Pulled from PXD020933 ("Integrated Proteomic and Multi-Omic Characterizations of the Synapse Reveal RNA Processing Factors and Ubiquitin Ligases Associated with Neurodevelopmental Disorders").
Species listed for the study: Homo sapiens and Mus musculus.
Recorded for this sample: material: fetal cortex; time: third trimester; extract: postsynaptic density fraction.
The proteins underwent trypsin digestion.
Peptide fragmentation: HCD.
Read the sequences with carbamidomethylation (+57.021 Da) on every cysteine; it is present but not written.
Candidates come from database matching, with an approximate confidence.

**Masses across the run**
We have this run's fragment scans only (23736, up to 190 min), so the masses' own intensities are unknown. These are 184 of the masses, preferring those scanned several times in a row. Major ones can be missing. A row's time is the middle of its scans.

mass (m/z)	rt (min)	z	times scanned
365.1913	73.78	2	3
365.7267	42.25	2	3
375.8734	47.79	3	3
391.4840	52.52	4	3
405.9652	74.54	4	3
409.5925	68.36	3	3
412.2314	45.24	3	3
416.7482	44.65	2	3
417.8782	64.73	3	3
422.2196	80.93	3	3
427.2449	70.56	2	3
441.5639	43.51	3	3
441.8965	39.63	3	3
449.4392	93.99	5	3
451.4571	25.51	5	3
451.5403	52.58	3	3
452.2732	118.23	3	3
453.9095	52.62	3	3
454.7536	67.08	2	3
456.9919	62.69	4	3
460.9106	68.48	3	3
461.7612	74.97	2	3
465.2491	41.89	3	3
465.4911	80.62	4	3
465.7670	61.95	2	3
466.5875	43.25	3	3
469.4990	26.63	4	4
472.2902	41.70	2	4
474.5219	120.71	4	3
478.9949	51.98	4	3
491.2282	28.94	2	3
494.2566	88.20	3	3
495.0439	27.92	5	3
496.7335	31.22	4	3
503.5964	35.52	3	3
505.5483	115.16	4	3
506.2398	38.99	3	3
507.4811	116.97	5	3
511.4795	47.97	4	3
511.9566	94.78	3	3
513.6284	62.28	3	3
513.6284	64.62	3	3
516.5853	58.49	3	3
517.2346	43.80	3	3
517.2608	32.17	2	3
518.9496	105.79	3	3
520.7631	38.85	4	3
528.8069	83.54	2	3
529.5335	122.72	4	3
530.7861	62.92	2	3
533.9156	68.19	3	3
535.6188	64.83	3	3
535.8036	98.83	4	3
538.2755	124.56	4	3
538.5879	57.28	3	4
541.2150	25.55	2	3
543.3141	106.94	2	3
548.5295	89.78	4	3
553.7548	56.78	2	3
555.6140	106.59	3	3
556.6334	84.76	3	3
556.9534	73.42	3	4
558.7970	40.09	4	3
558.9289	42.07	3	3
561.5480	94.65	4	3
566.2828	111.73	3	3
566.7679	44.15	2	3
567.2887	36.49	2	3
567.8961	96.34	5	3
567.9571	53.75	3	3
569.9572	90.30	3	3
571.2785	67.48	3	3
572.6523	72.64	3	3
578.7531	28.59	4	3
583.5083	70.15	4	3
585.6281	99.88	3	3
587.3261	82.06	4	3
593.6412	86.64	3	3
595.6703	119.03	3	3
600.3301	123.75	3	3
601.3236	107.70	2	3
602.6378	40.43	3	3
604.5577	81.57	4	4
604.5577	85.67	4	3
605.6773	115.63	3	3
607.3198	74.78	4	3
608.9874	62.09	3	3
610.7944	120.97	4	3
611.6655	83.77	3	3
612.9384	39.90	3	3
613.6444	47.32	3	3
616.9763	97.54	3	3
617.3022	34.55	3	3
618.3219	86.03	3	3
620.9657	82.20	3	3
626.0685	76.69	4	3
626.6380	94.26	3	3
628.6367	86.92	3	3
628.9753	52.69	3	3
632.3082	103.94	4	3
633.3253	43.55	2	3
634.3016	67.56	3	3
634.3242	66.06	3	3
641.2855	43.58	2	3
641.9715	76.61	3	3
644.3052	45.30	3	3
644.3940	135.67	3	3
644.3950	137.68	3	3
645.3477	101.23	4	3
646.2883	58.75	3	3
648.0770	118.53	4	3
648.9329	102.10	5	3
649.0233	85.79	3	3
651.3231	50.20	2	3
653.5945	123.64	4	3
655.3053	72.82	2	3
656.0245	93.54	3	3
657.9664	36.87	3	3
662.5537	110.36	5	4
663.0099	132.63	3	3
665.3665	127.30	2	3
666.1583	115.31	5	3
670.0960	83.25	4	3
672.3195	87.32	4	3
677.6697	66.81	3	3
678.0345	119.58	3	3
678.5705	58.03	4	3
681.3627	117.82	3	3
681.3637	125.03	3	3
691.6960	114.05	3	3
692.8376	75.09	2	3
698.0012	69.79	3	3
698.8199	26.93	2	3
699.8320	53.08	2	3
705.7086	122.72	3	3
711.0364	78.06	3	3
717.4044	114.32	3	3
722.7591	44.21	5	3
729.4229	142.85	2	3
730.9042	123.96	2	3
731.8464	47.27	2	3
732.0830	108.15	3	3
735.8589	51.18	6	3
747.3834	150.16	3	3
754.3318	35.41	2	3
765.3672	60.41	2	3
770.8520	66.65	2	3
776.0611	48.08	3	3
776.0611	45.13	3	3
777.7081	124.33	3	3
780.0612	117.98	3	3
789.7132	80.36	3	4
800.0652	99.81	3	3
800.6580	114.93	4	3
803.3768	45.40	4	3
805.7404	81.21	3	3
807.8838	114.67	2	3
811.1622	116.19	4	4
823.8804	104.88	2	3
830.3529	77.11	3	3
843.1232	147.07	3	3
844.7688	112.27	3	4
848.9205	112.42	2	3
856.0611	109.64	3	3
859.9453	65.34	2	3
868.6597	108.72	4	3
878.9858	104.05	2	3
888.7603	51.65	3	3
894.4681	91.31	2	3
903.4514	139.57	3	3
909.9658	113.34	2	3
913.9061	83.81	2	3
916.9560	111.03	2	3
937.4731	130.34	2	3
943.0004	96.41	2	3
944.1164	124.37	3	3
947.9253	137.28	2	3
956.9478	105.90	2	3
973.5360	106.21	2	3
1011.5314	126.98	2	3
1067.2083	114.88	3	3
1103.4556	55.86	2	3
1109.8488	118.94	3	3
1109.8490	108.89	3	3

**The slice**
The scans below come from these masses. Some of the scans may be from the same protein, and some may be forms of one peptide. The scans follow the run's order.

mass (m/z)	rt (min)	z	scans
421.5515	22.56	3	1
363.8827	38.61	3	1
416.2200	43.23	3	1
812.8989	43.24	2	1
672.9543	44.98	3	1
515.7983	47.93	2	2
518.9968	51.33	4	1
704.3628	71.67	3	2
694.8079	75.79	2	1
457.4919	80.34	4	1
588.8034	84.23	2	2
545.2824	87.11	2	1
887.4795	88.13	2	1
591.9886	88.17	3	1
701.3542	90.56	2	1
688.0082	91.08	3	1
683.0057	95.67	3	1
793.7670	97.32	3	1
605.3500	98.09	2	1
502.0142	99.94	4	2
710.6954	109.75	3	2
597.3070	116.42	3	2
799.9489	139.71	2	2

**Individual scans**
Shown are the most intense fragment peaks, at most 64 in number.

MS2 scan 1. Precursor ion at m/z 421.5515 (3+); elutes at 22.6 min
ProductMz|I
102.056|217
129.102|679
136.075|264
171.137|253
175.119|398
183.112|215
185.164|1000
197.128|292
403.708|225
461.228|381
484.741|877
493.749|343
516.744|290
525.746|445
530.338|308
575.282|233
Ions assigned:
- Imm-E, 102.056
- y1, 175.119
- a2, 185.164
- y6++, 403.708
- y7++, 461.228
- y8-CH4SO++, 493.749
- y8-H2O++, 516.744
- y8++, 525.746
- y4, 530.338
- y9++, 575.282
Assignment: LVEDM[+15.9949]ENKIR (confidence 0.99)
Protein: F-actin-capping protein subunit beta (CAPZB, P47756)

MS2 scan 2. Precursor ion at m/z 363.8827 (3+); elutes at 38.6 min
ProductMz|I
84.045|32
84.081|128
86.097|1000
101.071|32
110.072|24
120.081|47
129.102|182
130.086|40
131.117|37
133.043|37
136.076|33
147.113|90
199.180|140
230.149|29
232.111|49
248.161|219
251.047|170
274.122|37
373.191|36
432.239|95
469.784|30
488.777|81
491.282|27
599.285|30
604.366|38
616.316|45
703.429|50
Ions assigned:
- Imm-K-NH3, 84.081
- Imm-L/I, 86.097
- y1-H2O, 129.102
- y1-NH3, 130.086
- Imm-C(cam), 133.043
- y1, 147.113
- a2, 199.180
- y2-H2O, 230.149
- y2, 248.161
- int. LC, 274.122
- int. LCV, 373.191
- y7++, 432.239
- y8++, 488.777
- y4, 491.282
- y5, 604.366
- y6, 703.429
Assignment: LLCVIKDTK (confidence 0.99)
Protein: Isoform 2 of Actin filament-associated protein 1 (AFAP1, Q8N556-2) (or a close relative)

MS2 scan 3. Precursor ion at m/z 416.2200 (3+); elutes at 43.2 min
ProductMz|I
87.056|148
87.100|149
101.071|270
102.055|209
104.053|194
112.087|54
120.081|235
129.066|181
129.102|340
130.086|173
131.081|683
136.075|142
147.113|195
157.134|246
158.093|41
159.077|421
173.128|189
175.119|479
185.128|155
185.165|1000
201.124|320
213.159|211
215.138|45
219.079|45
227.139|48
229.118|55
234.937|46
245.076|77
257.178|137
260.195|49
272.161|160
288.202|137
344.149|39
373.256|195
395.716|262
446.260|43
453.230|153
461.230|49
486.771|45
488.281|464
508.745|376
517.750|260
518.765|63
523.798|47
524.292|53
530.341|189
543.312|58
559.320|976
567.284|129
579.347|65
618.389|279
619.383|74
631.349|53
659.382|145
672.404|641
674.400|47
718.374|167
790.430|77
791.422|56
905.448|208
Compared with scan 1, this peptide measures about 15.99 Da lighter. Shared peaks include that scan's y1 and y4. Shifted by that mass, divided by the ion's charge: scan 1's y6++ to 395.716, y7++ to 453.230, y8++ to 517.750, y9++ to 567.284.
Ions assigned:
- Imm-N, 87.056
- Imm-E, 102.055
- Imm-M, 104.053
- Imm-R-NH3, 112.087
- y1-NH3, 158.093
- y1, 175.119
- a2, 185.165
- b2, 213.159
- y2, 288.202
- y6++, 395.716
- y7++, 453.230
- y8-H2O++, 508.745
- y8++, 517.750
- y4, 530.341
- y9++, 567.284
- y5, 659.382
- y6, 790.430
- y7, 905.448
Assignment: LVEDMENKIR (confidence 0.99)
Protein: F-actin-capping protein subunit beta (CAPZB, P47756)

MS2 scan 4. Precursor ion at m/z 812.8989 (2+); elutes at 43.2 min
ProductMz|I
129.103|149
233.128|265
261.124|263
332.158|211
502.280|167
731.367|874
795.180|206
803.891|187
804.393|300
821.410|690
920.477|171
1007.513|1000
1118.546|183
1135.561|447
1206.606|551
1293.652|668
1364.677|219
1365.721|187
Ions assigned:
- a2, 233.128
- b2, 261.124
- b3, 332.158
- y15++, 731.367
- precursor-H2O++, 803.891
- b8, 804.393
- y8, 821.410
- y9, 920.477
- y10, 1007.513
- y11-NH3, 1118.546
- y11, 1135.561
- y12, 1206.606
- y13, 1293.652
- y14, 1364.677
Assignment: YPASAQSVTNTSSVGR (confidence 0.99)
Protein: Isoform 2 of Actin filament-associated protein 1 (AFAP1, Q8N556-2)

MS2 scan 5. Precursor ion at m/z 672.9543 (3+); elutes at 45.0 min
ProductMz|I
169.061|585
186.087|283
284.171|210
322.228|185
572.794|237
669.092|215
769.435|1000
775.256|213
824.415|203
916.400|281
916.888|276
Ions assigned:
- b2-NH3, 169.061
- b2, 186.087
- y2, 284.171
- y7, 769.435
- y16++, 916.400
Assignment: GQPCNACGDQCPGFALHK (confidence 0.60); else something unlisted (confidence 0.40)
Protein: Prickle planar cell polarity protein 2 (Prickle2, A7YQ68, Mus musculus), if the peptide is right

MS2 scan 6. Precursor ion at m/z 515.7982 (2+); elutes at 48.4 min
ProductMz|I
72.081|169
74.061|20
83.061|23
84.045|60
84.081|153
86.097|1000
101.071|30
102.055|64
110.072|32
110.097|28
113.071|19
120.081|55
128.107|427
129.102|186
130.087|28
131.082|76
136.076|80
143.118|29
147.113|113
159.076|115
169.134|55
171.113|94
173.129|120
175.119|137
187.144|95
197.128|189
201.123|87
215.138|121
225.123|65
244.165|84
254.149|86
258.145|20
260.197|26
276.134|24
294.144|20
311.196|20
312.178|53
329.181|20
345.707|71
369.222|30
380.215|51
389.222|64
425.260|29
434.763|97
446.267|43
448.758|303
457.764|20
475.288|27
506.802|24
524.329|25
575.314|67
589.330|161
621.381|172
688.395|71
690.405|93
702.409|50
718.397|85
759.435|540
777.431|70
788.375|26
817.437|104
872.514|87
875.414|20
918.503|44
Ions assigned:
- Imm-Q-NH3, 84.045
- Imm-K-NH3, 84.081
- Imm-L/I, 86.097
- Imm-Q, 101.071
- y1-H2O, 129.102
- y1-NH3, 130.087
- a2, 131.082
- y1, 147.113
- b2, 159.076
- a3, 244.165
- b3-H2O, 254.149
- int. SLG, 258.145
- y2, 260.197
- b4, 329.181
- y4, 475.288
- y5, 589.330
- y6, 702.409
- y7, 759.435
- y8, 872.514
Assignment: ASLGLNSQLK (confidence 0.99)
Protein: Isoform 2 of Actin filament-associated protein 1 (AFAP1, Q8N556-2)

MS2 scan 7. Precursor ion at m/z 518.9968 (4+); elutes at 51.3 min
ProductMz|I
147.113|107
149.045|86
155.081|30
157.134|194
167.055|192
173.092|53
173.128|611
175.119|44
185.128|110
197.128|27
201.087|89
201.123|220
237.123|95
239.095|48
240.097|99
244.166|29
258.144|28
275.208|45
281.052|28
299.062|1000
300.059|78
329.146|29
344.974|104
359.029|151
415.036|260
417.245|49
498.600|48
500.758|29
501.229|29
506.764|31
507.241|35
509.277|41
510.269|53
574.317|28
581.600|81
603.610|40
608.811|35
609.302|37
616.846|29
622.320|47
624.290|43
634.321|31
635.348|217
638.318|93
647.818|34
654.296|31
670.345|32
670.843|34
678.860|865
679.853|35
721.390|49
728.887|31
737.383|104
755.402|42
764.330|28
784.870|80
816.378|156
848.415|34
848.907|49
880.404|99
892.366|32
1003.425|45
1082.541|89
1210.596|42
Ions assigned:
- y1, 147.113
- a2, 157.134
- b2, 185.128
- y2, 275.208
- y4, 509.277
- y5-CH4SO, 574.317
- y5, 638.318
- y6, 737.383
- y13++, 816.378
- y14++, 880.404
Assignment: LAEQAERYDEMVESM[+15.9949]KK (confidence 0.85); else something unlisted (confidence 0.15)
Protein: 14-3-3 protein epsilon (YWHAE, P62258)

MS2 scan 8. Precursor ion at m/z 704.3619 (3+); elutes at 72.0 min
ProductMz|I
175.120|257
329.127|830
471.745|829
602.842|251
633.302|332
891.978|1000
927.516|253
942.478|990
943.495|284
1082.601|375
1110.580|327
Ions assigned:
- y1, 175.120
- b3, 329.127
- y8++, 471.745
- y17++, 891.978
- y8, 942.478
- y10, 1110.580
Assignment: CPAPPRGPPAPAPEVEELAR (confidence 0.60); else something unlisted (confidence 0.40)
Protein: Nestin (NES, P48681), if the peptide is right

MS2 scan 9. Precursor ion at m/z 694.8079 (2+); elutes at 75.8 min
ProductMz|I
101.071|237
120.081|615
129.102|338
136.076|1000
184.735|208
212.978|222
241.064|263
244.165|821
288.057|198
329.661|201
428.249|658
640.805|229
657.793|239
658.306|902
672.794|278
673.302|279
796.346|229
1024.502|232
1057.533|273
Ions assigned: no assignments
Assignment: no reliable match

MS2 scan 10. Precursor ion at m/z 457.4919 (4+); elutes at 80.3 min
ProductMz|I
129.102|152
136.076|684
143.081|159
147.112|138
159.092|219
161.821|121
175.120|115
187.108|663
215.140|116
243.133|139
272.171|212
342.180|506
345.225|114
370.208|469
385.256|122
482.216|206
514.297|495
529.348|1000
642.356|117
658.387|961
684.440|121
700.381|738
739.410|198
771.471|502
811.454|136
Ions assigned: no assignments
Assignment: none found

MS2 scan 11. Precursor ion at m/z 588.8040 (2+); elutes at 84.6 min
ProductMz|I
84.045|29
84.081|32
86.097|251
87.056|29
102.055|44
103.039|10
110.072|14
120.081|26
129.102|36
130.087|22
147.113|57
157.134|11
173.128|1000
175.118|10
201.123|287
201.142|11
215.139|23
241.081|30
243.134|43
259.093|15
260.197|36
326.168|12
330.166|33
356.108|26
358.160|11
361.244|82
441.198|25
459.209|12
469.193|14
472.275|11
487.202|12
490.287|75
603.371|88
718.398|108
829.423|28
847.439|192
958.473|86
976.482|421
Ions assigned:
- Imm-E-H2O, 84.045
- Imm-K-NH3, 84.081
- Imm-L/I, 86.097
- Imm-E, 102.055
- y1-H2O, 129.102
- y1-NH3, 130.087
- y1, 147.113
- a2, 173.128
- b2, 201.123
- int. TL, 215.139
- int. EE-H2O, 241.081
- int. LE, 243.134
- int. EE, 259.093
- y2, 260.197
- b3, 330.166
- int. EDL, 358.160
- y3, 361.244
- b4-H2O, 441.198
- b4, 459.209
- y4-H2O, 472.275
- int. LEED, 487.202
- y4, 490.287
- y5, 603.371
- y6, 718.398
- y7-H2O, 829.423
- y7, 847.439
- y8-H2O, 958.473
- y8, 976.482
Assignment: SLEEDLETLK (confidence 0.99)
Protein: Nestin (NES, P48681)

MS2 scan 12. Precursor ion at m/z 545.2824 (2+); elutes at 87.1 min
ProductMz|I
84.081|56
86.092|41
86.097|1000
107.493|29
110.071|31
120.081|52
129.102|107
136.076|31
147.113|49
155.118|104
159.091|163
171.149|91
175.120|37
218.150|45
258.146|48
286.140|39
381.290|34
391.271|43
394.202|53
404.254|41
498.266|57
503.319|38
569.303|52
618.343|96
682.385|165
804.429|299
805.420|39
Ions assigned:
- Imm-K-NH3, 84.081
- Imm-L/I, 86.097
- y1-H2O, 129.102
- y1, 147.113
- Imm-W, 159.091
- y2, 218.150
- a3, 258.146
- b3, 286.140
- y7-NH3++, 394.202
- y4, 404.254
- y5, 503.319
- y6, 618.343
- y7, 804.429
Assignment: DGIWDVSVAK (confidence 0.99)
Protein: WD repeat-containing protein 37 (WDR37, Q9Y2I8)

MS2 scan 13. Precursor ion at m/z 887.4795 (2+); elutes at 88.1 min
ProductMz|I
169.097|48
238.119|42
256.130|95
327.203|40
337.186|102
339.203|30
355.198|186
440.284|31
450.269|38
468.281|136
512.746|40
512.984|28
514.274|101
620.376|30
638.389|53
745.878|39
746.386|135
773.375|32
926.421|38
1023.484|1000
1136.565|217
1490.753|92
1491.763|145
Ions assigned:
- int. PA, 169.097
- int. PAS-H2O, 238.119
- int. PAS, 256.130
- int. PASV, 355.198
- int. PASVL, 468.281
- y5, 514.274
- b7-H2O, 620.376
- b7, 638.389
- y15++, 745.878
- y9, 926.421
- y10, 1023.484
- y11, 1136.565
- y15, 1490.753
- y15 M+1, 1491.763
Assignment: VAIPASVLPGPEEPGGQR (confidence 0.90)
Protein: Nestin (NES, P48681)

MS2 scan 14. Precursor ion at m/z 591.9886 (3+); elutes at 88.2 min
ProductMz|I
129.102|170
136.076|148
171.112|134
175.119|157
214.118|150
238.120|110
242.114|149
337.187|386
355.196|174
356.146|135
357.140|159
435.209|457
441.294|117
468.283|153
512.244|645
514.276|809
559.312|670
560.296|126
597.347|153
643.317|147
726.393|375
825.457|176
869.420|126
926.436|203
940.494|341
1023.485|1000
Same neutral mass as scan 13, in a different charge state and at about the same time. Shared peaks include scan 13's y5, y9 and y10.
Ions assigned:
- b2, 171.112
- y1, 175.119
- int. PASV, 355.196
- int. PEE, 356.146
- y8++, 435.209
- int. PASVL, 468.283
- y10++, 512.244
- y5, 514.276
- y6, 643.317
- y8, 869.420
- y9, 926.436
- y10, 1023.485
Assignment: VAIPASVLPGPEEPGGQR (confidence 0.90)
Protein: Nestin (NES, P48681)

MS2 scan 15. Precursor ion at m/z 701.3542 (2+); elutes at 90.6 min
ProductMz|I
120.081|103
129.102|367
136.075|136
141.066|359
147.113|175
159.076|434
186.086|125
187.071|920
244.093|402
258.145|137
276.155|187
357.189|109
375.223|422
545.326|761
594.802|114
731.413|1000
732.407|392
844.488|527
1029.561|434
Ions assigned:
- y1-H2O, 129.102
- y1, 147.113
- a2, 159.076
- int. GQ, 186.086
- b2, 187.071
- b3, 244.093
- y2-H2O, 258.145
- y2, 276.155
- int. IWG, 357.189
- y3, 375.223
- y5, 545.326
- y6, 731.413
- y7, 844.488
- y9, 1029.561
Assignment: GEGEGQIWGLVEK (confidence 0.99)
Protein: Nestin (NES, P48681)

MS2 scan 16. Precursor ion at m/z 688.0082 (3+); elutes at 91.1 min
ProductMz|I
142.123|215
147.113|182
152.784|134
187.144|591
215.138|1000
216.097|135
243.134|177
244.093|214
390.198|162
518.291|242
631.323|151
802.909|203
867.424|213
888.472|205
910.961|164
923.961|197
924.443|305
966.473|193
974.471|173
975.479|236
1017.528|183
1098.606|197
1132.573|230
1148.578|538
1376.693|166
Ions assigned:
- y1, 147.113
- a2, 187.144
- b2, 215.138
- int. TN, 216.097
- int. LE, 243.134
- int. NE, 244.093
- y3, 390.198
- y4, 518.291
- y10++, 631.323
- y13++, 802.909
- y14++, 867.424
- y7, 888.472
- y15++, 924.443
- y8, 1017.528
- y9, 1148.578
- y11, 1376.693
Assignment: LTNEN[+0.9840]LDLMEQLEKQDK (confidence 0.70); else LTNENLDLMEQLEKQDK isolated at M+1 (confidence 0.15); else LTN[+0.9840]ENLDLMEQLEKQDK (confidence 0.10)
Protein: Unconventional myosin-Va (MYO5A, Q9Y4I1)

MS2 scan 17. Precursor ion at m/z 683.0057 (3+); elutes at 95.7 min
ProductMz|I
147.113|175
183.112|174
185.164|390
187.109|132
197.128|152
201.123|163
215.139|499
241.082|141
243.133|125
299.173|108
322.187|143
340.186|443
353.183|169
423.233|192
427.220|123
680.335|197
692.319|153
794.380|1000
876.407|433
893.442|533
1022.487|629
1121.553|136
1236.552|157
Ions assigned:
- int. SV, 187.109
- a2, 215.139
- b2, 243.133
- y2, 322.187
- int. EPL, 340.186
- b3-H2O, 353.183
- y3, 423.233
- int. PLES, 427.220
- y5, 680.335
- y6, 794.380
- y7-NH3, 876.407
- y7, 893.442
- y8, 1022.487
- y9, 1121.553
Assignment: EIQEPLESVEVNQETFR (confidence 0.99)
Protein: Nestin (NES, P48681)

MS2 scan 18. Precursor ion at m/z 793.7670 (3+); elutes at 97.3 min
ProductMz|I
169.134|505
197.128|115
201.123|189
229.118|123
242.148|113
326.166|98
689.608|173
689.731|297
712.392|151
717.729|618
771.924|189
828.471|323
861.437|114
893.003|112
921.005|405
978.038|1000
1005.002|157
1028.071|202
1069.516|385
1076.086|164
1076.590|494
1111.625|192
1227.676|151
Ions assigned:
- int. PV-CO, 169.134
- int. PV, 197.128
- a2, 201.123
- b2, 229.118
- int. QI, 242.148
- b3, 326.166
- y13-H2O++, 712.392
- y20+++, 717.729
- y14++, 771.924
- y15++, 828.471
- y17++, 921.005
- y18++, 978.038
- y20++, 1076.086
- y11, 1227.676
Assignment: IDPVNGQITTIAVLDRESPNVK (confidence 0.90)
Protein: Cadherin-2 (CDH2, P19022)

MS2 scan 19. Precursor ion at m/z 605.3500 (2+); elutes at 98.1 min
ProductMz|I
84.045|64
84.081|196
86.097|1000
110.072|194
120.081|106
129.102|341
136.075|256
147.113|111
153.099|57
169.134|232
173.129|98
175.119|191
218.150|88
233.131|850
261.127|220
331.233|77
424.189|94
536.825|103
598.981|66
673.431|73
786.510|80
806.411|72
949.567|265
Ions assigned:
- Imm-Q-NH3, 84.045
- Imm-K-NH3, 84.081
- Imm-L/I, 86.097
- y1-H2O, 129.102
- Imm-Y, 136.075
- y1, 147.113
- y2, 218.150
- a2, 233.131
- b2, 261.127
- y3, 331.233
- b3, 424.189
- y6, 673.431
- y7, 786.510
- y8, 949.567
Assignment: M[+15.9949]IYLQTLLAK (confidence 0.99)
Protein: Breakpoint cluster region protein (BCR, P11274)

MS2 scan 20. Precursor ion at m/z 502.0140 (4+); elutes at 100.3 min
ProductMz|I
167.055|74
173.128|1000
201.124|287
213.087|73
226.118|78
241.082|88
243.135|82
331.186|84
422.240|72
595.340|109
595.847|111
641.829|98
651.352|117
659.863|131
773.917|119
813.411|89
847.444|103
Ions assigned:
- a2, 173.128
- b2, 201.124
- int. LE, 243.135
- y10++, 595.340
- y10++ M+1, 595.847
- y11-NH3++, 651.352
- y11++, 659.863
- y13++, 773.917
- y7, 847.444
Assignment: SLEEDLETLKSLEKENK (confidence 0.90)
Protein: Nestin (NES, P48681)

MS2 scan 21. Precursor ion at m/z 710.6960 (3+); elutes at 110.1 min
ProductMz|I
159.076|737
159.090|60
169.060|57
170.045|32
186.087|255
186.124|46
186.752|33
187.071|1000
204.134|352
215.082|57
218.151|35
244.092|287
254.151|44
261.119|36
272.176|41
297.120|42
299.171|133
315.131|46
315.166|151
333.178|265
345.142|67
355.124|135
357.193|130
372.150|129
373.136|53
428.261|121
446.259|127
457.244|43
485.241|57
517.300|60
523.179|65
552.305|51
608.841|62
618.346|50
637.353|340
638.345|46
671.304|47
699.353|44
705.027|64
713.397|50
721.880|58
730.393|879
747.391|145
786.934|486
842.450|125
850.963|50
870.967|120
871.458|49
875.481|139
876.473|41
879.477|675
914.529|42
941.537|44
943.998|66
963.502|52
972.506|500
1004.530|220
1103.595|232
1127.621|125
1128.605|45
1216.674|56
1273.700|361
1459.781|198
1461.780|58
Against scan 15, the neutral mass is about 728.37 Da heavier. Shared peaks include that scan's b2 and b3. Shifted by that mass: that scan's y1 to 875.481 (y8 here), y2 to 1004.530 (y9 here), y3 to 1103.595 (y10 here), y5 to 1273.700 (y12 here), y6 to 1459.781 (y13 here).
Ions assigned:
- a2, 159.076
- Imm-W, 159.090
- b2-H2O, 169.060
- int. GQ, 186.087
- y2-H2O, 186.124
- b2, 187.071
- y2, 204.134
- b3, 244.092
- int. EGQ-H2O, 297.120
- int. GQI, 299.171
- int. EGQ, 315.131
- y3-H2O, 315.166
- y3, 333.178
- a4, 345.142
- b4-H2O, 355.124
- int. IWG, 357.193
- int. GEGQ, 372.150
- b4, 373.136
- y4, 446.259
- y5, 517.300
- y10++, 552.305
- y11++, 608.841
- y6, 618.346
- y12++, 637.353
- b7, 671.304
- precursor-NH3+++, 705.027
- y13-NH3++, 721.880
- y13++, 730.393
- y7, 747.391
- y14++, 786.934
- y15-NH3++, 842.450
- y15++, 850.963
- y16-NH3++, 870.967
- y8, 875.481
- y16++, 879.477
- y17++, 943.998
- y18-H2O++, 963.502
- y18++, 972.506
- y9, 1004.530
- y10, 1103.595
- y11, 1216.674
- y12, 1273.700
- y13, 1459.781
Assignment: GEGEGQIWGLVEKETAIEGK (confidence 0.99)
Protein: Nestin (NES, P48681)

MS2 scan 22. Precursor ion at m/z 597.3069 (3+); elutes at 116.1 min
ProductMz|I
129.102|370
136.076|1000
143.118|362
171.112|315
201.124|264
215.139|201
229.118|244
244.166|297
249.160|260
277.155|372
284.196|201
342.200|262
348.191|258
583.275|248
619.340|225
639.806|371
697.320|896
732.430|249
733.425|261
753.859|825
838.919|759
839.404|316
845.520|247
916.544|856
Ions assigned:
- y1-H2O, 129.102
- a2, 143.118
- b2, 171.112
- int. LD-CO, 201.124
- int. LD, 229.118
- y2, 244.166
- b3, 284.196
- int. ILD, 342.200
- y9++, 583.275
- y10++, 639.806
- y11++, 697.320
- y12++, 753.859
- y14++, 838.919
Assignment: LGILDLLDEECKM[+15.9949]PK (confidence 0.99)
Protein: Unconventional myosin-Va (MYO5A, Q9Y4I1)

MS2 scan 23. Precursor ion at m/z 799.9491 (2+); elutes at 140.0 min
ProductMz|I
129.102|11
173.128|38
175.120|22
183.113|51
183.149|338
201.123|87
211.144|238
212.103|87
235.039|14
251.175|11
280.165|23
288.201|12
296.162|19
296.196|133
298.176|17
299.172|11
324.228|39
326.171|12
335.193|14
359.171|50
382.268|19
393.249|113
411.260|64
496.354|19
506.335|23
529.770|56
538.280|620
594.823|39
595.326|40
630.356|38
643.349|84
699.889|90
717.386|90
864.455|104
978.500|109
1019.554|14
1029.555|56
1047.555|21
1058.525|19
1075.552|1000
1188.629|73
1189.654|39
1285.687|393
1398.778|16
Ions assigned:
- a2, 173.128
- y1, 175.120
- b2-H2O, 183.113
- b2, 201.123
- b3-H2O, 280.165
- b3, 298.176
- b4-H2O, 393.249
- b4, 411.260
- y10++, 594.823
- y10++ M+1, 595.326
- y12++, 699.889
- y10, 1188.629
- y12, 1398.778
Assignment: ISPLGALQHGFFRR (confidence 0.90)
Protein: Dual specificity tyrosine-phosphorylation-regulated kinase 1B (DYRK1B, Q9Y463)

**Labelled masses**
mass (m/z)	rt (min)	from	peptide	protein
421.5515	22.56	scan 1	LVEDM[+15.9949]ENKIR	CAPZB
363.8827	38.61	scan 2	LLCVIKDTK	AFAP1 (or a close relative)
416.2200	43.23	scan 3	LVEDMENKIR	CAPZB
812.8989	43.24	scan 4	YPASAQSVTNTSSVGR	AFAP1
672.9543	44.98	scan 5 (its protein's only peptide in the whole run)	GQPCNACGDQCPGFALHK (uncertain)	Prickle2, if the peptide is right (rests on one peptide)
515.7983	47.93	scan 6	ASLGLNSQLK	AFAP1
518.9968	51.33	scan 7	LAEQAERYDEMVESM[+15.9949]KK	YWHAE
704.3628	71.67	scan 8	CPAPPRGPPAPAPEVEELAR (uncertain)	NES, if the peptide is right
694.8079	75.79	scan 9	unassigned	-
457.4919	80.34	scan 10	unassigned	-
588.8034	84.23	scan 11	SLEEDLETLK	NES
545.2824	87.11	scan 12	DGIWDVSVAK	WDR37
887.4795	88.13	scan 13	VAIPASVLPGPEEPGGQR	NES
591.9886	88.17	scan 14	VAIPASVLPGPEEPGGQR	NES
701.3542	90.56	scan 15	GEGEGQIWGLVEK	NES
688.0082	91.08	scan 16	LTNEN[+0.9840]LDLMEQLEKQDK (modification uncertain)	MYO5A
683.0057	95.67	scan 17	EIQEPLESVEVNQETFR	NES
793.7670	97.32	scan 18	IDPVNGQITTIAVLDRESPNVK	CDH2
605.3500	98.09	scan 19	M[+15.9949]IYLQTLLAK	BCR
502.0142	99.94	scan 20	SLEEDLETLKSLEKENK	NES
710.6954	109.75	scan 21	GEGEGQIWGLVEKETAIEGK	NES
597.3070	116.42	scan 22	LGILDLLDEECKM[+15.9949]PK	MYO5A
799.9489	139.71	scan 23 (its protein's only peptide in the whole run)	ISPLGALQHGFFRR	DYRK1B (rests on one peptide)

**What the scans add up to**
- Scans 2, 4 and 6: 3 peptides of Isoform 2 of Actin filament-associated protein 1 (AFAP1, Q8N556-2). These scans cover residues 172-180 and 571-596 of its 814 residues. 1 of the peptides could also come from a close relative.
- Scans 11, 13, 14, 15, 17, 20 and 21: 6 peptides of Nestin (NES, P48681). These scans cover residues 434-451, 495-514, 578-594 and 866-882 of its 1621 residues. Scan 8 may belong here too.
- Scans 16 and 22: 2 peptides of Unconventional myosin-Va (MYO5A, Q9Y4I1). These scans cover residues 503-517 and 1408-1424 of its 1855 residues.